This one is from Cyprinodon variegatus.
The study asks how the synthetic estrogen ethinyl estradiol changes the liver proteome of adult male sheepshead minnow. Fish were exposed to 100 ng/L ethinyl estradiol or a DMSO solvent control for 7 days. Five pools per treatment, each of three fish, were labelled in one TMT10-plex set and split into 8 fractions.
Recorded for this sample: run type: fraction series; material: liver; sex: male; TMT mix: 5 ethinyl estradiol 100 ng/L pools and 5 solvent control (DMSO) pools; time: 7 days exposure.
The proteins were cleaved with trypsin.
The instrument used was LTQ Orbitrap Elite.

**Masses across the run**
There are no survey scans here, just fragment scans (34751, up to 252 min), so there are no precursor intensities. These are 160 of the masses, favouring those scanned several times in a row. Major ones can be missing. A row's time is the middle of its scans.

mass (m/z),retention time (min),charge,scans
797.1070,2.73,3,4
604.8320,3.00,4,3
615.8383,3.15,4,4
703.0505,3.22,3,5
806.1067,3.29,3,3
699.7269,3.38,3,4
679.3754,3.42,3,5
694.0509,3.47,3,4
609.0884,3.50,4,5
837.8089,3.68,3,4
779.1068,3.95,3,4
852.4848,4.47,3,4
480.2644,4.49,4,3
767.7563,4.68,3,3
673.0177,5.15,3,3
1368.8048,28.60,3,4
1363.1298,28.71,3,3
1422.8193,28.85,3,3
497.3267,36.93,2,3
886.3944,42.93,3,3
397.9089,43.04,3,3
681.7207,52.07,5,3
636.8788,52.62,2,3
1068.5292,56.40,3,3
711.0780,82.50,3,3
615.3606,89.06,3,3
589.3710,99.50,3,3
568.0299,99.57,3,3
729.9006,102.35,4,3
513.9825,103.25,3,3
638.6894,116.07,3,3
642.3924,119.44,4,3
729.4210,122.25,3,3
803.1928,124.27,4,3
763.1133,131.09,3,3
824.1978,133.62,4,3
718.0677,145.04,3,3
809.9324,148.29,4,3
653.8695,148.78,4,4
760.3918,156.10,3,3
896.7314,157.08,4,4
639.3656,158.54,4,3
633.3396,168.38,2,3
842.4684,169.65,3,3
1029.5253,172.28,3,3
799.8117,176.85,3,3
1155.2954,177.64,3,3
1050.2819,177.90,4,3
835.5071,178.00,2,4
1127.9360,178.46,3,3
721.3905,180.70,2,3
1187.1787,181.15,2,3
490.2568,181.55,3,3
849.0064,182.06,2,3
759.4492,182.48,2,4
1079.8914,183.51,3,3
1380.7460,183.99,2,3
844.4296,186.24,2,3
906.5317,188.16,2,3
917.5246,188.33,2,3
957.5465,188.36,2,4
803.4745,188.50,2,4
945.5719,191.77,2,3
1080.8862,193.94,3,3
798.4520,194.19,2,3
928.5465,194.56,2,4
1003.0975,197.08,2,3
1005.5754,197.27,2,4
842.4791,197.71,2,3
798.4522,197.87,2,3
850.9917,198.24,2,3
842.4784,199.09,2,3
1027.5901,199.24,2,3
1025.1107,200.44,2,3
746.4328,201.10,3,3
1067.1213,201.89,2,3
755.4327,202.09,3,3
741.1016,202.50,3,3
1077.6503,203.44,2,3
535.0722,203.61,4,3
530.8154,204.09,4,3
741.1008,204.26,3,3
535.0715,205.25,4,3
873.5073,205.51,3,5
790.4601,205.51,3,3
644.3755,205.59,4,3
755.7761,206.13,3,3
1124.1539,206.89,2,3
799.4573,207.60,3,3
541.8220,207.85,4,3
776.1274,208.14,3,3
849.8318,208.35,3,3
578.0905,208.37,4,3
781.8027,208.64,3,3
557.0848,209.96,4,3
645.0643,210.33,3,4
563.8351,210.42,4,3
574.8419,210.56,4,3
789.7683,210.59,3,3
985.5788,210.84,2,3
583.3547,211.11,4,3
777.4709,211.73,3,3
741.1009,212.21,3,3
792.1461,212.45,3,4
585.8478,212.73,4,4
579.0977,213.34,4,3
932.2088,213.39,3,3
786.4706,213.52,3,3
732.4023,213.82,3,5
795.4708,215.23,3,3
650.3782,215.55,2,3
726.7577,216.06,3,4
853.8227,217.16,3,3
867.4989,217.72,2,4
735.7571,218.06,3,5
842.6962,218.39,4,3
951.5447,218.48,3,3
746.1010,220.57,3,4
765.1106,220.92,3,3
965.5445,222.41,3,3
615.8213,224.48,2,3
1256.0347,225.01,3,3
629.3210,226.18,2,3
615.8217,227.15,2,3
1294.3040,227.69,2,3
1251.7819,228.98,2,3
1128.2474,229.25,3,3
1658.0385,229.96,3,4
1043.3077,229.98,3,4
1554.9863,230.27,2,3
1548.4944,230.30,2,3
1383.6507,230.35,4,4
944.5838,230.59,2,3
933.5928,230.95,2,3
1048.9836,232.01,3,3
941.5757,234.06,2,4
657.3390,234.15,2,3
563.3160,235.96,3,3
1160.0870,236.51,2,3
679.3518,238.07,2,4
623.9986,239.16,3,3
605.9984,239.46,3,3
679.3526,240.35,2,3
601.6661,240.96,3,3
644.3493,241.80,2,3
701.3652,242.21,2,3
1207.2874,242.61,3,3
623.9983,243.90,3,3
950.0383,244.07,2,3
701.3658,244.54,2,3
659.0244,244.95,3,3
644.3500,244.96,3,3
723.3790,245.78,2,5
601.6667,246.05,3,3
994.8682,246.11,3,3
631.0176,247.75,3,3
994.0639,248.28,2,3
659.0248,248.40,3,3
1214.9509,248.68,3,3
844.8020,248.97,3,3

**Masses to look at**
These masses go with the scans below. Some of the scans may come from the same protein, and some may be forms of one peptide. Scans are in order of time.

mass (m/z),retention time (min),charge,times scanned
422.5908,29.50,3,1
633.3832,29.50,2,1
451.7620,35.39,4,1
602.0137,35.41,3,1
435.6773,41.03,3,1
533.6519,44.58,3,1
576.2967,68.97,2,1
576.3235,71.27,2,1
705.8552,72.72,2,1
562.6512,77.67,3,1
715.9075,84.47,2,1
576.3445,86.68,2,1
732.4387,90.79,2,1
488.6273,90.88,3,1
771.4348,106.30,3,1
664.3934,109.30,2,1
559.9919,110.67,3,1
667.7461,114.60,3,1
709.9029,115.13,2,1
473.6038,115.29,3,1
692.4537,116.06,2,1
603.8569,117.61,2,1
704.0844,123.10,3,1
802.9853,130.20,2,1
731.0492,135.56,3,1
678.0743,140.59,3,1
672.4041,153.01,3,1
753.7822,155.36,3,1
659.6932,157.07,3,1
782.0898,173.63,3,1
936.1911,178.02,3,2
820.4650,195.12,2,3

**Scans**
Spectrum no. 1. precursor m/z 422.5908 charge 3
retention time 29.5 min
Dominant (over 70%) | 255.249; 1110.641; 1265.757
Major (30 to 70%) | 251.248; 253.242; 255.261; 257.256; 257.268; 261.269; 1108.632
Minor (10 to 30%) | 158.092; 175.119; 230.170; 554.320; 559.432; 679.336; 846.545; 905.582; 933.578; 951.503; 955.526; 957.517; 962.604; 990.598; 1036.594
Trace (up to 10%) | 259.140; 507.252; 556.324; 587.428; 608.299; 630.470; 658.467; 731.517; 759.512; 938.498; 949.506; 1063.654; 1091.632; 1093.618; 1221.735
Suggested sequence: (+229.16)-K(+229.16)ATSSGTR - 0.99
From: Protein transport protein Sec61 subunit beta (A0A3Q2CQE6)
Fragment annotation:
| m/z | ion |
|---|---|
| 175.119 | y1 |
| 507.252 | y5 |
| 608.299 | y6 |
| 679.336 | y7 |
| 587.428 | b1 |
| 658.467 | b2 |
| 759.512 | b3 |
| 846.545 | b4 |
| 933.578 | b5 |
| 990.598 | b6 |
| 158.092 | y1-NH3 |
| 259.140 | y2-NH3 |
| 559.432 | a1 |
| 630.470 | a2 |
| 731.517 | a3 |
| 905.582 | a5 |
| 962.604 | a6 |
| 1265.757 | precursor |
| 230.170 | intact tag |

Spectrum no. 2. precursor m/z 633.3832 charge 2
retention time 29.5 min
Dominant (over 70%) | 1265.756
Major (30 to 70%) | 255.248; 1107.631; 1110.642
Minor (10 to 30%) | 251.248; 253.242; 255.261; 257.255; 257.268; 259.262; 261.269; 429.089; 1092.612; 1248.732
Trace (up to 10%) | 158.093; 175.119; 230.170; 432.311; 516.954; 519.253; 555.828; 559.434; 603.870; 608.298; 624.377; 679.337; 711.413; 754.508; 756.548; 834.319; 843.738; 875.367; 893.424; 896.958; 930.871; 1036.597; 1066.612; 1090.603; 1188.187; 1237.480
Same neutral mass as scan 1, in a different charge state and at about the same time. Recurring here: scan 1's y1, y6 and y7.
Suggested sequence: (+229.16)-K(+229.16)ATSSGTR - 0.90
From: Protein transport protein Sec61 subunit beta (A0A3Q2CQE6)
Fragment annotation:
| m/z | ion |
|---|---|
| 175.119 | y1 |
| 608.298 | y6 |
| 679.337 | y7 |
| 158.093 | y1-NH3 |
| 559.434 | a1 |
| 624.377 | precursor-H2O 2+ |
| 1265.756 | precursor |
| 230.170 | intact tag |

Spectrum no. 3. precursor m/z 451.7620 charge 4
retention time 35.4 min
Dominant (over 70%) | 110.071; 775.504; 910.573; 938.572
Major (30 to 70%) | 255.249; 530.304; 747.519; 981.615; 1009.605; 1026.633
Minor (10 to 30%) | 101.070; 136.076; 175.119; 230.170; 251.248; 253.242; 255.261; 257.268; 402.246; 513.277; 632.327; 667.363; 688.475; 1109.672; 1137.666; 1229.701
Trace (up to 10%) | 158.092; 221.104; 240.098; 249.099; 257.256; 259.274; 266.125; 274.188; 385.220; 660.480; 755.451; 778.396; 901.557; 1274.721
Suggested sequence: (+229.16)-K(+229.16)TSYAQHQQVR - 0.99
From: Small ribosomal subunit protein eS1 (RPS3A, A0A3Q2DBU0)
Fragment annotation:
| m/z | ion |
|---|---|
| 175.119 | y1 |
| 274.188 | y2 |
| 402.246 | y3 |
| 530.304 | y4 |
| 667.363 | y5 |
| 688.475 | b2 |
| 775.504 | b3 |
| 938.572 | b4 |
| 1009.605 | b5 |
| 1137.666 | b6 |
| 1274.721 | b7 |
| 158.092 | y1-NH3 |
| 385.220 | y3-NH3 |
| 513.277 | y4-NH3 |
| 778.396 | y6-NH3 |
| 660.480 | a2 |
| 747.519 | a3 |
| 910.573 | a4 |
| 981.615 | a5 |
| 1109.672 | a6 |
| 266.125 | int. QH |
| 101.070 | Q immonium |
| 110.071 | H immonium |
| 136.076 | Y immonium |
| 230.170 | intact tag |

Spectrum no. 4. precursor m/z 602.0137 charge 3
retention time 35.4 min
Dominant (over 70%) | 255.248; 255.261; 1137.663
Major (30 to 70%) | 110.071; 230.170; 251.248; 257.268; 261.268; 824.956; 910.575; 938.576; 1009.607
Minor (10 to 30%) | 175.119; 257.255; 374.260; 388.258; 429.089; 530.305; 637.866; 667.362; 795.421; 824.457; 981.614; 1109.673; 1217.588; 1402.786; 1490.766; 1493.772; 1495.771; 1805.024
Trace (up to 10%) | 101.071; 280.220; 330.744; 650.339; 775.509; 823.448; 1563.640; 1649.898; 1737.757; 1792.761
Same neutral mass as scan 3, in a different charge state and at about the same time. Shared peaks include scan 3's b3, b4, b5, b6, y1, y4 and y5.
Suggested sequence: (+229.16)-K(+229.16)TSYAQHQQVR - 0.99
From: Small ribosomal subunit protein eS1 (RPS3A, A0A3Q2DBU0)
Fragment annotation:
| m/z | ion |
|---|---|
| 175.119 | y1 |
| 530.305 | y4 |
| 667.362 | y5 |
| 795.421 | y6 |
| 775.509 | b3 |
| 388.258 | b3 2+ |
| 938.576 | b4 |
| 1009.607 | b5 |
| 1137.663 | b6 |
| 637.866 | b7 2+ |
| 1402.786 | b8 |
| 650.339 | y5-NH3 |
| 910.575 | a4 |
| 981.614 | a5 |
| 1109.673 | a6 |
| 101.071 | Q immonium |
| 110.071 | H immonium |
| 230.170 | intact tag |

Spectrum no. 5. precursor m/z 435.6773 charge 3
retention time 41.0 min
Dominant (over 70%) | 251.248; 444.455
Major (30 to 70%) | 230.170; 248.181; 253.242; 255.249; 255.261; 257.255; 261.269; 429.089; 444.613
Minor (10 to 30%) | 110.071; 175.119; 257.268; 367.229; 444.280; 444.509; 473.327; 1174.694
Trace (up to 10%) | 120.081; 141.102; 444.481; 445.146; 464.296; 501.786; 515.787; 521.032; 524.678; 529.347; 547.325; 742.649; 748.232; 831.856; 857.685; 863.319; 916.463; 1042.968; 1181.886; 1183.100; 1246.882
Suggested sequence: unassigned

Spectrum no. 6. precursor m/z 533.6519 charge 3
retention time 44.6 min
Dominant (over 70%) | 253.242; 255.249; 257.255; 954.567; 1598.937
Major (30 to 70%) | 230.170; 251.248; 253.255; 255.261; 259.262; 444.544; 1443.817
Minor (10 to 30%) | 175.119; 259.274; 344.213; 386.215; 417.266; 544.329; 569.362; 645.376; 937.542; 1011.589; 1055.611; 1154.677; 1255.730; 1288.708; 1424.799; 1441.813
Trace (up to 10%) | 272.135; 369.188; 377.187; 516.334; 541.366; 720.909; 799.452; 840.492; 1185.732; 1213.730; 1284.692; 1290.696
Suggested sequence: (+229.16)-NTVTPGGK(+229.16)PNR - 0.99
From: Large ribosomal subunit protein eL33 (A0A3Q2G7M4)
Fragment annotation:
| m/z | ion |
|---|---|
| 175.119 | y1 |
| 386.215 | y3 |
| 954.567 | y7 |
| 1055.611 | y8 |
| 1154.677 | y9 |
| 1255.730 | y10 |
| 344.213 | b1 |
| 544.329 | b3 |
| 645.376 | b4 |
| 799.452 | b6 |
| 1213.730 | b8 |
| 272.135 | y2-NH3 |
| 369.188 | y3-NH3 |
| 840.492 | y6-NH3 |
| 937.542 | y7-NH3 |
| 417.266 | a2 |
| 516.334 | a3 |
| 1185.732 | a8 |
| 1598.937 | precursor |
| 569.362 | int. K(+229.16)PN |
| 230.170 | intact tag |

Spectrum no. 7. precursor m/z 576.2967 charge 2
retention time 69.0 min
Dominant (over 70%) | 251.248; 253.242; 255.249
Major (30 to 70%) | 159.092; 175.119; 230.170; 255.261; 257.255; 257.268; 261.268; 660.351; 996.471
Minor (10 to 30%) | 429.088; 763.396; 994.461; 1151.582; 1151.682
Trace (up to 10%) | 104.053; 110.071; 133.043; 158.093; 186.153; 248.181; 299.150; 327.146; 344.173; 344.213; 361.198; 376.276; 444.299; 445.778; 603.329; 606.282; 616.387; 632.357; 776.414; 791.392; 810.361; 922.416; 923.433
Suggested sequence: (+229.16)-SAGTGGMWR - 0.99
From: Protein transport protein Sec61 subunit beta (A0A3Q2CQE6)
Fragment annotation:
| m/z | ion |
|---|---|
| 175.119 | y1 |
| 361.198 | y2 |
| 606.282 | y5 |
| 603.329 | b5 |
| 660.351 | b6 |
| 791.392 | b7 |
| 158.093 | y1-NH3 |
| 344.173 | y2-NH3 |
| 632.357 | a6 |
| 763.396 | a7 |
| 1151.582 | precursor |
| 104.053 | M immonium |
| 159.092 | W immonium |
| 230.170 | intact tag |

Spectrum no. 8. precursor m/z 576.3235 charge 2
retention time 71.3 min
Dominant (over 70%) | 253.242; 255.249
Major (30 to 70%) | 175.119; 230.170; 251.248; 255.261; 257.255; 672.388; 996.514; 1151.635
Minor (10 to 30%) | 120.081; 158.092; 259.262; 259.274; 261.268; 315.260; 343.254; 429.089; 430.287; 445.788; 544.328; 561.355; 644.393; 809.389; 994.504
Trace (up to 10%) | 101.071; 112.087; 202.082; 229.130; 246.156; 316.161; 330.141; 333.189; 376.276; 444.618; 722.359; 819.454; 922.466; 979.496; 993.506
Suggested sequence: (+229.16)-ISNQFSAR - 0.99
From: Metalloendopeptidase (A0A3Q2D018)
Fragment annotation:
| m/z | ion |
|---|---|
| 175.119 | y1 |
| 246.156 | y2 |
| 333.189 | y3 |
| 722.359 | y6 |
| 809.389 | y7 |
| 343.254 | b1 |
| 430.287 | b2 |
| 544.328 | b3 |
| 672.388 | b4 |
| 819.454 | b5 |
| 158.092 | y1-NH3 |
| 229.130 | y2-NH3 |
| 316.161 | y3-NH3 |
| 315.260 | a1 |
| 644.393 | a4 |
| 1151.635 | precursor |
| 330.141 | int. SNQ |
| 101.071 | Q immonium |
| 112.087 | R-NH3 immonium |
| 120.081 | F immonium |
| 230.170 | intact tag |

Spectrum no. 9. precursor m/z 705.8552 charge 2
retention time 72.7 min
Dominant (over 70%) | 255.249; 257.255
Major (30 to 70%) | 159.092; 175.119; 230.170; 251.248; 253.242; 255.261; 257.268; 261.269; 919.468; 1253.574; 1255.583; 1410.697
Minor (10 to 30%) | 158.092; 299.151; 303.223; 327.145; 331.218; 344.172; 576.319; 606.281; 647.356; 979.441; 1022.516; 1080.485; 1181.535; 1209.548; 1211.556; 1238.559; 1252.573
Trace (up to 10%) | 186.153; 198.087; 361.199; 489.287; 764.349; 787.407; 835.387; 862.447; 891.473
Against scan 7, this peptide measures about 259.12 Da heavier. The peaks in common include that scan's y1, y2 and y5. Shifted by that mass: that scan's b5 to 862.447 (b8 here), b6 to 919.468 (b9 here).
Suggested sequence: (+229.16)-TTGSAGTGGMWR - 0.99
From: Protein transport protein Sec61 subunit beta (A0A3Q2CQE6)
Fragment annotation:
| m/z | ion |
|---|---|
| 175.119 | y1 |
| 361.199 | y2 |
| 606.281 | y5 |
| 764.349 | y7 |
| 835.387 | y8 |
| 979.441 | y10 |
| 1080.485 | y11 |
| 331.218 | b1 |
| 489.287 | b3 |
| 576.319 | b4 |
| 647.356 | b5 |
| 862.447 | b8 |
| 919.468 | b9 |
| 158.092 | y1-NH3 |
| 344.172 | y2-NH3 |
| 787.407 | b7-H2O |
| 303.223 | a1 |
| 891.473 | a9 |
| 1410.697 | precursor |
| 159.092 | W immonium |
| 230.170 | intact tag |

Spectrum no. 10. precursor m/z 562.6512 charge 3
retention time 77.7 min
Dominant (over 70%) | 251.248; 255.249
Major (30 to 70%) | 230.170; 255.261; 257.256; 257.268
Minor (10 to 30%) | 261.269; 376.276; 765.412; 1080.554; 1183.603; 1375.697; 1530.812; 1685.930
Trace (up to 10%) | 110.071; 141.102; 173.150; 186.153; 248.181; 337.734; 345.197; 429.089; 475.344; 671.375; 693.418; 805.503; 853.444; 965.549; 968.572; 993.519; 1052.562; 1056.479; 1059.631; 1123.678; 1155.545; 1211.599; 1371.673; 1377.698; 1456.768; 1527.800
Suggested sequence: (+229.16)-DK(+229.16)MC(+57.02)SMVK(+229.16) - 0.90
From: Small ribosomal subunit protein eS1 (RPS3A, A0A3Q2DBU0)
Fragment annotation:
| m/z | ion |
|---|---|
| 376.276 | y1 |
| 475.344 | y2 |
| 693.418 | y4 |
| 853.444 | y5 |
| 671.375 | y7 2+ |
| 345.197 | b1 |
| 993.519 | b4 |
| 1080.554 | b5 |
| 1211.599 | b6 |
| 805.503 | a3 |
| 1052.562 | a5 |
| 1183.603 | a6 |
| 1685.930 | precursor |
| 230.170 | intact tag |

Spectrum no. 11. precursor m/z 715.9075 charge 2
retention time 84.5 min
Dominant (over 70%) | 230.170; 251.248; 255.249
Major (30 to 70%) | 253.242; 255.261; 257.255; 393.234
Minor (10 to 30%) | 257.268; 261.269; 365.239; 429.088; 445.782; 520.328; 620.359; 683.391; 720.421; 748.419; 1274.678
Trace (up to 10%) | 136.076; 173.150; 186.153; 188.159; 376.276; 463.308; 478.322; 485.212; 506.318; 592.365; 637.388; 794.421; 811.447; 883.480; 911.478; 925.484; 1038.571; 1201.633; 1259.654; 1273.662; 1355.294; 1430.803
Suggested sequence: (+229.16)-YLNQYGSK(+229.16) - 0.99
From: Glucosamine (N-acetyl)-6-sulfatase (Sanfilippo disease IIID), b (A0A3Q2DRH2)
Fragment annotation:
| m/z | ion |
|---|---|
| 376.276 | y1 |
| 463.308 | y2 |
| 520.328 | y3 |
| 683.391 | y4 |
| 811.447 | y5 |
| 925.484 | y6 |
| 1038.571 | y7 |
| 393.234 | b1 |
| 506.318 | b2 |
| 620.359 | b3 |
| 748.419 | b4 |
| 911.478 | b5 |
| 794.421 | y5-NH3 |
| 365.239 | a1 |
| 478.322 | a2 |
| 592.365 | a3 |
| 720.421 | a4 |
| 883.480 | a5 |
| 1430.803 | precursor |
| 136.076 | Y immonium |
| 230.170 | intact tag |

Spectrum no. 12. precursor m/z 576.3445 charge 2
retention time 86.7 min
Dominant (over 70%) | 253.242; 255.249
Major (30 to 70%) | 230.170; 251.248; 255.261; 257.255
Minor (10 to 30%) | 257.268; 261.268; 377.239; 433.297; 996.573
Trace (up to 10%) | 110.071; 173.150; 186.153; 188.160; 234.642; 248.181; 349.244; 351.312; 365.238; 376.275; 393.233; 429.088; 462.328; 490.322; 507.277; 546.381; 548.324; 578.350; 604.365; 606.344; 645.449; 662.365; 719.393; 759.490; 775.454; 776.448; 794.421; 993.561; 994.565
Suggested sequence: (+229.16)-FGDLGGK(+229.16) - 0.30; else (+229.16)-FGDIGGK(+229.16) - 0.30
Leucine and isoleucine cannot be told apart here.
From: Msx2-interacting protein (A0A3Q2CPN8), if the peptide is right
Fragment annotation, taking the likeliest candidate:
| m/z | ion |
|---|---|
| 376.275 | y1 |
| 433.297 | y2 |
| 490.322 | y3 |
| 775.454 | y6 |
| 377.239 | b1 |
| 662.365 | b4 |
| 719.393 | b5 |
| 349.244 | a1 |
| 230.170 | intact tag |

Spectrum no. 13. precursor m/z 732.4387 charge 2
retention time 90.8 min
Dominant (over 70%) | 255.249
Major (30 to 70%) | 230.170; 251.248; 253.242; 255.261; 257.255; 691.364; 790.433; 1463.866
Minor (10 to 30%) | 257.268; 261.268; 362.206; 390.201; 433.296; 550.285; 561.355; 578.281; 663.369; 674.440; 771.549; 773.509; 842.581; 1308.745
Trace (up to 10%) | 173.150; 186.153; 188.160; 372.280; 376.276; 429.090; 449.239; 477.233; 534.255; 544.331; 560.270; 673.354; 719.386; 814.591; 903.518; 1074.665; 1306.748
Suggested sequence: (+229.16)-C(+57.02)STIVLQGK(+229.16) - 0.75; else (+229.16)-C(+57.02)STIVIQGK(+229.16) - 0.20
Leucine and isoleucine cannot be told apart here.
From: Sodium/potassium-transporting ATPase subunit alpha (A0A3Q2FU86)
Fragment annotation, taking the likeliest candidate:
| m/z | ion |
|---|---|
| 376.276 | y1 |
| 433.296 | y2 |
| 561.355 | y3 |
| 674.440 | y4 |
| 773.509 | y5 |
| 1074.665 | y8 |
| 390.201 | b1 |
| 477.233 | b2 |
| 578.281 | b3 |
| 691.364 | b4 |
| 790.433 | b5 |
| 903.518 | b6 |
| 544.331 | y3-NH3 |
| 560.270 | b3-H2O |
| 673.354 | b4-H2O |
| 362.206 | a1 |
| 449.239 | a2 |
| 550.285 | a3 |
| 663.369 | a4 |
| 1463.866 | precursor |
| 230.170 | intact tag |

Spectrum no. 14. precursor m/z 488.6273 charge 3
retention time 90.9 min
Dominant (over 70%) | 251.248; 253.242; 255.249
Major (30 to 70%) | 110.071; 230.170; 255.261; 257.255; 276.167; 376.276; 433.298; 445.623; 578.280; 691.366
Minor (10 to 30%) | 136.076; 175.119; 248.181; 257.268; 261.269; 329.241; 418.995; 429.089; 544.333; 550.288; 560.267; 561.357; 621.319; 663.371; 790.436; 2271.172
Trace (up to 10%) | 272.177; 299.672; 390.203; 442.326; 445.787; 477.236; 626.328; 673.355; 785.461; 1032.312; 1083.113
Suggested sequence: (+229.16)-C(+57.02)STIVLQGK(+229.16) - 0.75; else (+229.16)-C(+57.02)STIVIQGK(+229.16) - 0.20
Leucine and isoleucine cannot be told apart here.
From: Sodium/potassium-transporting ATPase subunit alpha (A0A3Q2FU86)
Fragment annotation, taking the likeliest candidate:
| m/z | ion |
|---|---|
| 376.276 | y1 |
| 433.298 | y2 |
| 561.357 | y3 |
| 390.203 | b1 |
| 477.236 | b2 |
| 578.280 | b3 |
| 691.366 | b4 |
| 790.436 | b5 |
| 544.333 | y3-NH3 |
| 560.267 | b3-H2O |
| 673.355 | b4-H2O |
| 550.288 | a3 |
| 663.371 | a4 |
| 230.170 | intact tag |

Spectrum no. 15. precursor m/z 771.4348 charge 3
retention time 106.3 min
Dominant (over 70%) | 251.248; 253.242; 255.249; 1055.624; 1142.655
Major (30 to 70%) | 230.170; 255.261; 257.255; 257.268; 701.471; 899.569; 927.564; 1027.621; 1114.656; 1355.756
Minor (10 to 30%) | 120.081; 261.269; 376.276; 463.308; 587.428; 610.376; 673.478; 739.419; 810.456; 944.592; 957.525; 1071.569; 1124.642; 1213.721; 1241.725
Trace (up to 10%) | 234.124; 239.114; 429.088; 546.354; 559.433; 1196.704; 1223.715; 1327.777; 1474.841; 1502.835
Suggested sequence: (+229.16)-K(+229.16)NPEQSVNFAEFSK(+229.16) - 0.99
From: HMG box domain-containing protein (A0A3Q2EIJ4)
Fragment annotation:
| m/z | ion |
|---|---|
| 376.276 | y1 |
| 463.308 | y2 |
| 610.376 | y3 |
| 739.419 | y4 |
| 810.456 | y5 |
| 957.525 | y6 |
| 1071.569 | y7 |
| 587.428 | b1 |
| 701.471 | b2 |
| 927.564 | b4 |
| 1055.624 | b5 |
| 1142.655 | b6 |
| 1241.725 | b7 |
| 1355.756 | b8 |
| 1502.835 | b9 |
| 1124.642 | b6-H2O |
| 1223.715 | b7-H2O |
| 559.433 | a1 |
| 673.478 | a2 |
| 899.569 | a4 |
| 1114.656 | a6 |
| 1327.777 | a8 |
| 1474.841 | a9 |
| 120.081 | F immonium |
| 230.170 | intact tag |

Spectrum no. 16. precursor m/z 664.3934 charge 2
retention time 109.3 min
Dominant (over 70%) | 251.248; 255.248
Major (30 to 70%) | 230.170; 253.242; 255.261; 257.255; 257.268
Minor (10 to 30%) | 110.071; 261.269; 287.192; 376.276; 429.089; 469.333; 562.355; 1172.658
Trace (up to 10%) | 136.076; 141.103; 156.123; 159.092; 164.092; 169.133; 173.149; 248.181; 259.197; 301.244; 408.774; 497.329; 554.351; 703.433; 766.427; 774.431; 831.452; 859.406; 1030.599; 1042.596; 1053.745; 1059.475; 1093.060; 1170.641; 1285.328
Suggested sequence: (+229.16)-GPLGPDWK(+229.16) - 0.90
From: a variant or close relative of Phosphatidylinositol transfer protein beta isoform (A0A3Q2DGJ6)
Fragment annotation:
| m/z | ion |
|---|---|
| 376.276 | y1 |
| 562.355 | y2 |
| 774.431 | y4 |
| 831.452 | y5 |
| 287.192 | b1 |
| 497.329 | b3 |
| 554.351 | b4 |
| 766.427 | b6 |
| 259.197 | a1 |
| 469.333 | a3 |
| 159.092 | W immonium |
| 230.170 | intact tag |

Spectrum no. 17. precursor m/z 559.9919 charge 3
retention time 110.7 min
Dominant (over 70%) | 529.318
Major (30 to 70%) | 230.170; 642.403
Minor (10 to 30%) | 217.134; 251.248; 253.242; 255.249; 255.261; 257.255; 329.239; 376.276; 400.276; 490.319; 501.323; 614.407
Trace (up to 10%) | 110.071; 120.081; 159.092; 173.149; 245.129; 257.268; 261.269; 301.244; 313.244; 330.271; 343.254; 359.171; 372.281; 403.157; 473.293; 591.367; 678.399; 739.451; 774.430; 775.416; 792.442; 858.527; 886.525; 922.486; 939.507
Suggested sequence: (+229.16)-VAEIPFNSTNK(+229.16) - 0.99
From: Sodium/potassium-transporting ATPase subunit alpha (A0A3Q2FU86)
Fragment annotation:
| m/z | ion |
|---|---|
| 376.276 | y1 |
| 490.319 | y2 |
| 591.367 | y3 |
| 678.399 | y4 |
| 792.442 | y5 |
| 939.507 | y6 |
| 329.239 | b1 |
| 400.276 | b2 |
| 529.318 | b3 |
| 642.403 | b4 |
| 739.451 | b5 |
| 886.525 | b6 |
| 473.293 | y2-NH3 |
| 774.430 | y5-H2O |
| 775.416 | y5-NH3 |
| 922.486 | y6-NH3 |
| 301.244 | a1 |
| 372.281 | a2 |
| 501.323 | a3 |
| 614.407 | a4 |
| 858.527 | a6 |
| 217.134 | int. PF-CO |
| 245.129 | int. PF |
| 359.171 | int. PFN |
| 120.081 | F immonium |
| 230.170 | intact tag |

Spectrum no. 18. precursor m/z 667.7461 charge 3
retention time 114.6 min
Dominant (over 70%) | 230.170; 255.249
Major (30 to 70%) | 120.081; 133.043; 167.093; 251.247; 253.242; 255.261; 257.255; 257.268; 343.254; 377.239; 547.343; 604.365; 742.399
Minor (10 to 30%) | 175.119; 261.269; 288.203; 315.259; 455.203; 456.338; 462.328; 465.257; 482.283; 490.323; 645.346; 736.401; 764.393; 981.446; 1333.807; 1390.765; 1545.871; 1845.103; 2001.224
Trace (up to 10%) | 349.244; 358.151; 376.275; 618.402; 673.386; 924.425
Suggested sequence: (+229.16)-LIPDSVGK(+229.16)DIEK(+229.16) - 0.90
From: Small ribosomal subunit protein eS1 (RPS3A, A0A3Q2DBU0)
Fragment annotation:
| m/z | ion |
|---|---|
| 376.275 | y1 |
| 618.402 | y3 |
| 1333.807 | y8 |
| 343.254 | b1 |
| 456.338 | b2 |
| 315.259 | a1 |
| 2001.224 | precursor |
| 230.170 | intact tag |

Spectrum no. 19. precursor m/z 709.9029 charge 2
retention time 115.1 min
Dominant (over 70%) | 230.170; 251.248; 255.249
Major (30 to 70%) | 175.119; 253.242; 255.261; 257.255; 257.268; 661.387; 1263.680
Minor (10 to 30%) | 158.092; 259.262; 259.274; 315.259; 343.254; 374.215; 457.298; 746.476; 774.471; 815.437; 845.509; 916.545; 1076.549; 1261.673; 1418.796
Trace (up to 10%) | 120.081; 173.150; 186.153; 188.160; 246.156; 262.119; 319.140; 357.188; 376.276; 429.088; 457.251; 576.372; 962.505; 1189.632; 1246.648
Suggested sequence: (+229.16)-LNFGLAAEQAR - 0.99
From: Triokinase/FMN cyclase (A0A3Q2CTX9)
Fragment annotation:
| m/z | ion |
|---|---|
| 175.119 | y1 |
| 246.156 | y2 |
| 374.215 | y3 |
| 815.437 | y8 |
| 962.505 | y9 |
| 1076.549 | y10 |
| 343.254 | b1 |
| 457.298 | b2 |
| 661.387 | b4 |
| 774.471 | b5 |
| 845.509 | b6 |
| 916.545 | b7 |
| 158.092 | y1-NH3 |
| 357.188 | y3-NH3 |
| 315.259 | a1 |
| 576.372 | a3 |
| 746.476 | a5 |
| 1418.796 | precursor |
| 319.140 | int. NFG |
| 120.081 | F immonium |
| 230.170 | intact tag |

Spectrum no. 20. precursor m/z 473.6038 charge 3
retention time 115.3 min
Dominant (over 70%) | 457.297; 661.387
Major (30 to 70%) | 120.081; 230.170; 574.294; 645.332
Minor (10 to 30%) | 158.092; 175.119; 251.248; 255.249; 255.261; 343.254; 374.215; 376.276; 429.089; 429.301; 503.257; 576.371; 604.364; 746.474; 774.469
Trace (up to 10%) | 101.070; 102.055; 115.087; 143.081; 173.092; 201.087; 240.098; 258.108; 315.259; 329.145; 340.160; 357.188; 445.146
Same neutral mass as scan 19, in a different charge state and at about the same time. Recurring here: that scan's b1, b2, b4, b5, y1 and y3.
Suggested sequence: (+229.16)-LNFGLAAEQAR - 0.99
From: Triokinase/FMN cyclase (A0A3Q2CTX9)
Fragment annotation:
| m/z | ion |
|---|---|
| 175.119 | y1 |
| 374.215 | y3 |
| 503.257 | y4 |
| 574.294 | y5 |
| 645.332 | y6 |
| 343.254 | b1 |
| 457.297 | b2 |
| 604.364 | b3 |
| 661.387 | b4 |
| 774.469 | b5 |
| 158.092 | y1-NH3 |
| 357.188 | y3-NH3 |
| 315.259 | a1 |
| 429.301 | a2 |
| 576.371 | a3 |
| 746.474 | a5 |
| 115.087 | int. AA-CO |
| 143.081 | int. AA |
| 173.092 | int. AE-CO |
| 201.087 | int. AE |
| 240.098 | int. EQ-H2O |
| 258.108 | int. EQ |
| 329.145 | int. AEQ |
| 101.070 | Q immonium |
| 102.055 | E immonium |
| 120.081 | F immonium |
| 230.170 | intact tag |

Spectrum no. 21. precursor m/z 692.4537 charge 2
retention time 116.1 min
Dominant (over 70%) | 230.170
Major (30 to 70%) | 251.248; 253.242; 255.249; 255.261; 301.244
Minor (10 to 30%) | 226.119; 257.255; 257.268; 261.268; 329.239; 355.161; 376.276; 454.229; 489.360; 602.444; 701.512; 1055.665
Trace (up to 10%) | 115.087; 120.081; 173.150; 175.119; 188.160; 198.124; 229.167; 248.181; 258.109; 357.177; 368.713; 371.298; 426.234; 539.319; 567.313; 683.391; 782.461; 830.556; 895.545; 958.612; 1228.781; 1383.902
Suggested sequence: (+229.16)-VLNPELIK(+229.16) - 0.95
From: Transcriptional activator Myb (A0A3Q2C797)
Fragment annotation:
| m/z | ion |
|---|---|
| 376.276 | y1 |
| 489.360 | y2 |
| 602.444 | y3 |
| 1055.665 | y7 |
| 329.239 | b1 |
| 782.461 | b5 |
| 895.545 | b6 |
| 301.244 | a1 |
| 1383.902 | precursor |
| 454.229 | int. LNPE |
| 230.170 | intact tag |

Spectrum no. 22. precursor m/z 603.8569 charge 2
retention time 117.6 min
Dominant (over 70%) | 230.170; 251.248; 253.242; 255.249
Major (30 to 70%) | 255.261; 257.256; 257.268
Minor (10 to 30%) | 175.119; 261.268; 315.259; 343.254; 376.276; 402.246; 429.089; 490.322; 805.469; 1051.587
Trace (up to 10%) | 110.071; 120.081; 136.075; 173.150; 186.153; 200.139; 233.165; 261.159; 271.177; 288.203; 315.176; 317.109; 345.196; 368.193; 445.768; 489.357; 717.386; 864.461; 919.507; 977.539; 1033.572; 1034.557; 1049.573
Suggested sequence: (+229.16)-IFLSDNIR - 0.70
From: Nucleoporin 210 (A0A3Q2GIV8), if the peptide is right
Fragment annotation:
| m/z | ion |
|---|---|
| 175.119 | y1 |
| 288.203 | y2 |
| 402.246 | y3 |
| 717.386 | y6 |
| 864.461 | y7 |
| 343.254 | b1 |
| 490.322 | b2 |
| 805.469 | b5 |
| 919.507 | b6 |
| 271.177 | y2-NH3 |
| 315.259 | a1 |
| 317.109 | int. SDN |
| 120.081 | F immonium |
| 230.170 | intact tag |

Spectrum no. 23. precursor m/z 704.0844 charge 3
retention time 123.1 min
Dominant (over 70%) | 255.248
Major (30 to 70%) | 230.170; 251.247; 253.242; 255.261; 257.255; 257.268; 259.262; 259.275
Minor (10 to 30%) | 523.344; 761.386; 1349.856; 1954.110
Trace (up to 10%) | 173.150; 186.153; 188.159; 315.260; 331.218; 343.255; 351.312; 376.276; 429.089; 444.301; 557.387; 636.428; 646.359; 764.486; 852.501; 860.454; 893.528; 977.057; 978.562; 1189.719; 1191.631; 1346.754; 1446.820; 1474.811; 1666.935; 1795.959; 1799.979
Suggested sequence: (+229.16)-LTSDDVK(+229.16)EQIFK(+229.16) - 0.99
From: Small ribosomal subunit protein uS15 (A0A3Q2D2B5)
Fragment annotation:
| m/z | ion |
|---|---|
| 376.276 | y1 |
| 523.344 | y2 |
| 636.428 | y3 |
| 764.486 | y4 |
| 893.528 | y5 |
| 1349.856 | y7 |
| 1666.935 | y10 |
| 343.255 | b1 |
| 444.301 | b2 |
| 646.359 | b4 |
| 761.386 | b5 |
| 860.454 | b6 |
| 1346.754 | b8 |
| 1474.811 | b9 |
| 315.260 | a1 |
| 1446.820 | a9 |
| 230.170 | intact tag |

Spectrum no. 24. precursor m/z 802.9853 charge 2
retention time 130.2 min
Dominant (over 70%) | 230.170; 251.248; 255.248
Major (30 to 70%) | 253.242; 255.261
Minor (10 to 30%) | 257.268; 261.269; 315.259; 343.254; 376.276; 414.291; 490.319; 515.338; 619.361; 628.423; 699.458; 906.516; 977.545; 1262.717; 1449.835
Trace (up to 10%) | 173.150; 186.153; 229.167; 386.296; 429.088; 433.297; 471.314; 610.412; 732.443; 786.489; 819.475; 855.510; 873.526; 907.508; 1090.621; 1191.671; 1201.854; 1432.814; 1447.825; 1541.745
Suggested sequence: (+229.16)-IATLASSLEGGK(+229.16) - 0.99
From: Sodium/potassium-transporting ATPase subunit alpha (A0A3Q2FU86)
Fragment annotation:
| m/z | ion |
|---|---|
| 376.276 | y1 |
| 433.297 | y2 |
| 490.319 | y3 |
| 619.361 | y4 |
| 732.443 | y5 |
| 819.475 | y6 |
| 906.516 | y7 |
| 977.545 | y8 |
| 1090.621 | y9 |
| 1191.671 | y10 |
| 1262.717 | y11 |
| 343.254 | b1 |
| 414.291 | b2 |
| 515.338 | b3 |
| 628.423 | b4 |
| 699.458 | b5 |
| 786.489 | b6 |
| 873.526 | b7 |
| 610.412 | b4-H2O |
| 855.510 | b7-H2O |
| 315.259 | a1 |
| 386.296 | a2 |
| 230.170 | intact tag |

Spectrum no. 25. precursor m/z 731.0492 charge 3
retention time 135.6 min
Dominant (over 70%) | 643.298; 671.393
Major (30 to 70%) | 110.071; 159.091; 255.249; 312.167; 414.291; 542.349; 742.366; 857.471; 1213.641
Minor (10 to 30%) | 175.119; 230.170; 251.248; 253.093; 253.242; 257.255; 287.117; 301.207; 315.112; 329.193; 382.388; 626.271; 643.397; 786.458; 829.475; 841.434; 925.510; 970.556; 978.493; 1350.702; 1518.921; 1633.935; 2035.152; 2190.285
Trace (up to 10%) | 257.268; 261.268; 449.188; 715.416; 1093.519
Suggested sequence: (+229.16)-AIQEWLQDHVVPGC(+57.02)PGR - 0.99
From: Triokinase/FMN cyclase (A0A3Q2CTX9)
Fragment annotation:
| m/z | ion |
|---|---|
| 175.119 | y1 |
| 329.193 | y3 |
| 643.298 | y6 |
| 742.366 | y7 |
| 841.434 | y8 |
| 978.493 | y9 |
| 1093.519 | y10 |
| 301.207 | b1 |
| 414.291 | b2 |
| 542.349 | b3 |
| 671.393 | b4 |
| 857.471 | b5 |
| 970.556 | b6 |
| 1213.641 | b8 |
| 1350.702 | b9 |
| 312.167 | y3-NH3 |
| 626.271 | y6-NH3 |
| 643.397 | a4 |
| 829.475 | a5 |
| 253.093 | int. DH |
| 315.112 | int. PGC(+57.02) |
| 110.071 | H immonium |
| 159.091 | W immonium |
| 230.170 | intact tag |
Likely interfering peptide: (+229.16)-VLDTGAPIRIPVGPETLGR [z=3] - b5 715.416, b6 786.458, y9 925.510, b13 1518.921, y16 1633.935

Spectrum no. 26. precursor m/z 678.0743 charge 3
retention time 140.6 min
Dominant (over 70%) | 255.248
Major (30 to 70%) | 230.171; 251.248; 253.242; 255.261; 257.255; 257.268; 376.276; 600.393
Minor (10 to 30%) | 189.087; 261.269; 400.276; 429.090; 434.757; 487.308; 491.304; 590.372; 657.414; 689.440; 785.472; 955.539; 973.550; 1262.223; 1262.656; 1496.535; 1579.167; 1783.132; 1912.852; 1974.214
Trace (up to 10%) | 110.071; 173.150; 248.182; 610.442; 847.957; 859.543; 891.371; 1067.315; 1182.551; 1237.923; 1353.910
Suggested sequence: (+229.16)-GLSIGQTSLSAVVVDK(+229.16) - 0.99
From: Nucleoporin 210 (A0A3Q2GIV8)
Fragment annotation:
| m/z | ion |
|---|---|
| 376.276 | y1 |
| 491.304 | y2 |
| 590.372 | y3 |
| 689.440 | y4 |
| 859.543 | y6 |
| 400.276 | b2 |
| 487.308 | b3 |
| 600.393 | b4 |
| 657.414 | b5 |
| 785.472 | b6 |
| 973.550 | b8 |
| 955.539 | b8-H2O |
| 230.171 | intact tag |

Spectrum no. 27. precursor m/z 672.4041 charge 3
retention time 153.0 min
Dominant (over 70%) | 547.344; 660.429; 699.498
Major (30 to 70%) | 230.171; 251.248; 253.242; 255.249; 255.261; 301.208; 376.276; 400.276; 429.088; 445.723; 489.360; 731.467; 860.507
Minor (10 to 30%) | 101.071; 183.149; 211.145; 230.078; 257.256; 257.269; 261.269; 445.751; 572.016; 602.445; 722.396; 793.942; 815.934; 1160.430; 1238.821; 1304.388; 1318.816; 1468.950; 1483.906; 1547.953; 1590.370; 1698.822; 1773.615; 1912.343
Suggested sequence: (+229.16)-AVFLAEQN(+0.98)NVPILK(+229.16) - 0.45; else (+229.16)-AVFLAEQNN(+0.98)VPILK(+229.16) - 0.35; else (+229.16)-AVFLAEQ(+0.98)NNVPILK(+229.16) - 0.05
From: Sodium/potassium-transporting ATPase subunit alpha (A0A3Q2FU86)
Fragment annotation, taking the likeliest candidate:
| m/z | ion |
|---|---|
| 376.276 | y1 |
| 489.360 | y2 |
| 602.445 | y3 |
| 699.498 | y4 |
| 301.208 | b1 |
| 400.276 | b2 |
| 547.344 | b3 |
| 660.429 | b4 |
| 731.467 | b5 |
| 860.507 | b6 |
| 183.149 | int. PI-CO |
| 211.145 | int. PI |
| 230.078 | int. N(+0.98)N |
| 101.071 | Q immonium |
| 230.171 | intact tag |

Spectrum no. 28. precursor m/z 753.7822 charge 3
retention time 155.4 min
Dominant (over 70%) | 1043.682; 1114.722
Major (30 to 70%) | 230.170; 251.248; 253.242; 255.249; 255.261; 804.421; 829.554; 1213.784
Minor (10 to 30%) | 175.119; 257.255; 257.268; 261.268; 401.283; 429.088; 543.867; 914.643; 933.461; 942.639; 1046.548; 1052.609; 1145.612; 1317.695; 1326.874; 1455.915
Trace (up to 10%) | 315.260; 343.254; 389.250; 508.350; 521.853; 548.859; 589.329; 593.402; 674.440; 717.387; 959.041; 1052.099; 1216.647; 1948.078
Suggested sequence: (+229.16)-LK(+229.16)EITAVLESQAETIR - 0.99
From: Apolipoprotein Eb (A0A3Q2DAB1)
Fragment annotation:
| m/z | ion |
|---|---|
| 175.119 | y1 |
| 389.250 | y3 |
| 589.329 | y5 |
| 717.387 | y6 |
| 804.421 | y7 |
| 933.461 | y8 |
| 1046.548 | y9 |
| 1145.612 | y10 |
| 1216.647 | y11 |
| 1317.695 | y12 |
| 959.041 | y15 2+ |
| 343.254 | b1 |
| 829.554 | b3 |
| 942.639 | b4 |
| 1043.682 | b5 |
| 1114.722 | b6 |
| 1213.784 | b7 |
| 1326.874 | b8 |
| 1455.915 | b9 |
| 548.859 | b6-H2O 2+ |
| 315.260 | a1 |
| 914.643 | a4 |
| 230.170 | intact tag |

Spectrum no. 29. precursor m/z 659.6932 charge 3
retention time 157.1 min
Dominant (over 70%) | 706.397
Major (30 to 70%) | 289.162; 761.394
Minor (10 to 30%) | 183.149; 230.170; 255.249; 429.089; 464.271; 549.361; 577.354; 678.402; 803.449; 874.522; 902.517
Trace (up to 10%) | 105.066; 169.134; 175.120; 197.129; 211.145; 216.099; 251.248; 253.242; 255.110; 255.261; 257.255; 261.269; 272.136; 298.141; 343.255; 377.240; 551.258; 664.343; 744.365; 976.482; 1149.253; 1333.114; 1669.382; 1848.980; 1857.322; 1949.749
Suggested sequence: (+229.16)-FSLEPVVSQPIFDNR - 0.99
From: V-rel avian reticuloendotheliosis viral oncogene homolog A (A0A3Q2EL51)
Fragment annotation:
| m/z | ion |
|---|---|
| 175.120 | y1 |
| 289.162 | y2 |
| 551.258 | y4 |
| 664.343 | y5 |
| 761.394 | y6 |
| 976.482 | y8 |
| 377.240 | b1 |
| 464.271 | b2 |
| 577.354 | b3 |
| 706.397 | b4 |
| 803.449 | b5 |
| 902.517 | b6 |
| 272.136 | y2-NH3 |
| 744.365 | y6-NH3 |
| 549.361 | a3 |
| 678.402 | a4 |
| 874.522 | a6 |
| 169.134 | int. PV-CO |
| 183.149 | int. PI-CO |
| 197.129 | int. PV |
| 211.145 | int. PI |
| 216.099 | int. SQ |
| 230.170 | intact tag |

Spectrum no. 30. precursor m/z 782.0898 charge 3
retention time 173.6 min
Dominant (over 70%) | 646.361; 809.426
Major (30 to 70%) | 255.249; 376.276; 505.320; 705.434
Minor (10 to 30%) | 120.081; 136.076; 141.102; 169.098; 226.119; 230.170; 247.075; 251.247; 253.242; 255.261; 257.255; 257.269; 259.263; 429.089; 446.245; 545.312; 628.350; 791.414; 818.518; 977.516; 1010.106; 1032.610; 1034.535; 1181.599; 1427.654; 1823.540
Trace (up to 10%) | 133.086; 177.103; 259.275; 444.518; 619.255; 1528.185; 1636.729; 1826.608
Suggested sequence: (+229.16)-TDVTYPAGFMDVISIEK(+229.16) - 0.99
From: 40S ribosomal protein S4 (A0A3Q2CY09)
Fragment annotation:
| m/z | ion |
|---|---|
| 376.276 | y1 |
| 505.320 | y2 |
| 705.434 | y4 |
| 818.518 | y5 |
| 1032.610 | y7 |
| 446.245 | b2 |
| 545.312 | b3 |
| 646.361 | b4 |
| 809.426 | b5 |
| 977.516 | b7 |
| 1034.535 | b8 |
| 1181.599 | b9 |
| 628.350 | b4-H2O |
| 791.414 | b5-H2O |
| 141.102 | int. PA-CO |
| 169.098 | int. PA |
| 226.119 | int. PAG |
| 247.075 | int. MD |
| 619.255 | int. PAGFMD |
| 120.081 | F immonium |
| 136.076 | Y immonium |
| 230.170 | intact tag |

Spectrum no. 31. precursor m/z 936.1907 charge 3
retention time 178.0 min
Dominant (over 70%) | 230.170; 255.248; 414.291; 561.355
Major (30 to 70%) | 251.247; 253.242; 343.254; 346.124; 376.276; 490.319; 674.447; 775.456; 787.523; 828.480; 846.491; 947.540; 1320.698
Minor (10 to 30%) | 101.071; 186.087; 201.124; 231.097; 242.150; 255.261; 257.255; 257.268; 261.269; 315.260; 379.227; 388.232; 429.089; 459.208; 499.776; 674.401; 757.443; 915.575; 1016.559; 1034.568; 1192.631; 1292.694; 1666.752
Suggested sequence: (+229.16)-LAPYTATSTGQITEDLQLLANK(+229.16) - 0.99
From: Apolipoprotein Eb (A0A3Q2DAB1)
Fragment annotation:
| m/z | ion |
|---|---|
| 376.276 | y1 |
| 490.319 | y2 |
| 561.355 | y3 |
| 674.447 | y4 |
| 787.523 | y5 |
| 915.575 | y6 |
| 1016.559 | y17 2+ |
| 343.254 | b1 |
| 414.291 | b2 |
| 674.401 | b4 |
| 775.456 | b5 |
| 846.491 | b6 |
| 947.540 | b7 |
| 1034.568 | b8 |
| 1192.631 | b10 |
| 1320.698 | b11 |
| 757.443 | b5-H2O |
| 828.480 | b6-H2O |
| 315.260 | a1 |
| 186.087 | int. GQ |
| 231.097 | int. TE |
| 242.150 | int. QI |
| 346.124 | int. TED |
| 459.208 | int. ITED |
| 101.071 | Q immonium |
| 230.170 | intact tag |

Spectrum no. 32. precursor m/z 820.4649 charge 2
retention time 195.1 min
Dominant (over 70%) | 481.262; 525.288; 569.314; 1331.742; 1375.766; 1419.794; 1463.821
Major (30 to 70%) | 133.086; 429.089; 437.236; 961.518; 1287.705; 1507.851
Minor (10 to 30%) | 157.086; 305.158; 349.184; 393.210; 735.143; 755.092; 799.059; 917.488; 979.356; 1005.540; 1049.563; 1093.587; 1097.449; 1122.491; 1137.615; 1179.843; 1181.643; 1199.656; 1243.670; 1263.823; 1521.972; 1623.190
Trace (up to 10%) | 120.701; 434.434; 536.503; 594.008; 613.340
Suggested sequence: unassigned

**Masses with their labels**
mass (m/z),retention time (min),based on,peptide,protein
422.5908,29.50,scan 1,(+229.16)-K(+229.16)ATSSGTR,Protein transport protein Sec61 subunit beta (A0A3Q2CQE6)
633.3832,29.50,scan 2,(+229.16)-K(+229.16)ATSSGTR,Protein transport protein Sec61 subunit beta (A0A3Q2CQE6)
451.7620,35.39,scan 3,(+229.16)-K(+229.16)TSYAQHQQVR,RPS3A
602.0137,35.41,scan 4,(+229.16)-K(+229.16)TSYAQHQQVR,RPS3A
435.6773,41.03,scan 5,unlabelled,-
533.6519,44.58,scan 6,(+229.16)-NTVTPGGK(+229.16)PNR,Large ribosomal subunit protein eL33 (A0A3Q2G7M4)
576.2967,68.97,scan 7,(+229.16)-SAGTGGMWR,Protein transport protein Sec61 subunit beta (A0A3Q2CQE6)
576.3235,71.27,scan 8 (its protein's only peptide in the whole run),(+229.16)-ISNQFSAR,Metalloendopeptidase (A0A3Q2D018) (rests on one peptide)
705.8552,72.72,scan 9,(+229.16)-TTGSAGTGGMWR,Protein transport protein Sec61 subunit beta (A0A3Q2CQE6)
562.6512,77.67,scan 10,(+229.16)-DK(+229.16)MC(+57.02)SMVK(+229.16),RPS3A
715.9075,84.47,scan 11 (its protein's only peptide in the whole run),(+229.16)-YLNQYGSK(+229.16),"Glucosamine (N-acetyl)-6-sulfatase (Sanfilippo disease IIID), b (A0A3Q2DRH2) (rests on one peptide)"
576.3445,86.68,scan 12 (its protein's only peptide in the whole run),(+229.16)-FGDLGGK(+229.16) (only a guess),"Msx2-interacting protein (A0A3Q2CPN8), if the peptide is right (rests on one peptide)"
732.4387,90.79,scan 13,(+229.16)-C(+57.02)STIVLQGK(+229.16) (I or L uncertain),Sodium/potassium-transporting ATPase subunit alpha (A0A3Q2FU86)
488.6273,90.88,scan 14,(+229.16)-C(+57.02)STIVLQGK(+229.16) (I or L uncertain),Sodium/potassium-transporting ATPase subunit alpha (A0A3Q2FU86)
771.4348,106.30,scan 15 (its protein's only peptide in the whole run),(+229.16)-K(+229.16)NPEQSVNFAEFSK(+229.16),HMG box domain-containing protein (A0A3Q2EIJ4) (rests on one peptide)
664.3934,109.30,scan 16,(+229.16)-GPLGPDWK(+229.16),a variant or close relative of Phosphatidylinositol transfer protein beta isoform (A0A3Q2DGJ6)
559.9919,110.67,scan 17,(+229.16)-VAEIPFNSTNK(+229.16),Sodium/potassium-transporting ATPase subunit alpha (A0A3Q2FU86)
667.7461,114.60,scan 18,(+229.16)-LIPDSVGK(+229.16)DIEK(+229.16),RPS3A
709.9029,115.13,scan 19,(+229.16)-LNFGLAAEQAR,Triokinase/FMN cyclase (A0A3Q2CTX9)
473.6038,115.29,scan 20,(+229.16)-LNFGLAAEQAR,Triokinase/FMN cyclase (A0A3Q2CTX9)
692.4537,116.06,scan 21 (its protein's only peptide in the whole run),(+229.16)-VLNPELIK(+229.16),Transcriptional activator Myb (A0A3Q2C797) (rests on one peptide)
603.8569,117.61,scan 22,(+229.16)-IFLSDNIR (uncertain),"Nucleoporin 210 (A0A3Q2GIV8), if the peptide is right"
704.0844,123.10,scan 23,(+229.16)-LTSDDVK(+229.16)EQIFK(+229.16),Small ribosomal subunit protein uS15 (A0A3Q2D2B5)
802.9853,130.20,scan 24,(+229.16)-IATLASSLEGGK(+229.16),Sodium/potassium-transporting ATPase subunit alpha (A0A3Q2FU86)
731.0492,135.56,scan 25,(+229.16)-AIQEWLQDHVVPGC(+57.02)PGR,Triokinase/FMN cyclase (A0A3Q2CTX9)
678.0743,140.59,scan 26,(+229.16)-GLSIGQTSLSAVVVDK(+229.16),Nucleoporin 210 (A0A3Q2GIV8)
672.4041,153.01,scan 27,(+229.16)-AVFLAEQN(+0.98)NVPILK(+229.16) (uncertain),Sodium/potassium-transporting ATPase subunit alpha (A0A3Q2FU86)
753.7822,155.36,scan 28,(+229.16)-LK(+229.16)EITAVLESQAETIR,Apolipoprotein Eb (A0A3Q2DAB1)
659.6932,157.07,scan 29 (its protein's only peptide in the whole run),(+229.16)-FSLEPVVSQPIFDNR,V-rel avian reticuloendotheliosis viral oncogene homolog A (A0A3Q2EL51) (rests on one peptide)
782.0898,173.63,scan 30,(+229.16)-TDVTYPAGFMDVISIEK(+229.16),40S ribosomal protein S4 (A0A3Q2CY09)
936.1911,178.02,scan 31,(+229.16)-LAPYTATSTGQITEDLQLLANK(+229.16),Apolipoprotein Eb (A0A3Q2DAB1)
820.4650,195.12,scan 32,unlabelled,-

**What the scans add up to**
- Scans 1, 2, 7 and 9: 3 peptides of Protein transport protein Sec61 subunit beta (A0A3Q2CQE6). These scans cover residues 35-42 and 47-58 of its 97 residues.
- Scans 3, 4, 10 and 18: 3 peptides of Small ribosomal subunit protein eS1 (RPS3A, A0A3Q2DBU0). These scans cover residues 108-115, 152-162 and 188-199 of its 266 residues.
- Scans 13, 14, 17, 24 and 27: 4 peptides of Sodium/potassium-transporting ATPase subunit alpha (A0A3Q2FU86). These scans cover residues 175-186, 336-349, 382-392 and 423-431 of its 928 residues.
- Scans 19, 20 and 25: 2 peptides of Triokinase/FMN cyclase (A0A3Q2CTX9). These scans cover residues 46-56 and 344-360 of its 489 residues.
- Scans 28 and 31: 2 peptides of Apolipoprotein Eb (A0A3Q2DAB1). These scans cover residues 157-178 and 271-286 of its 335 residues.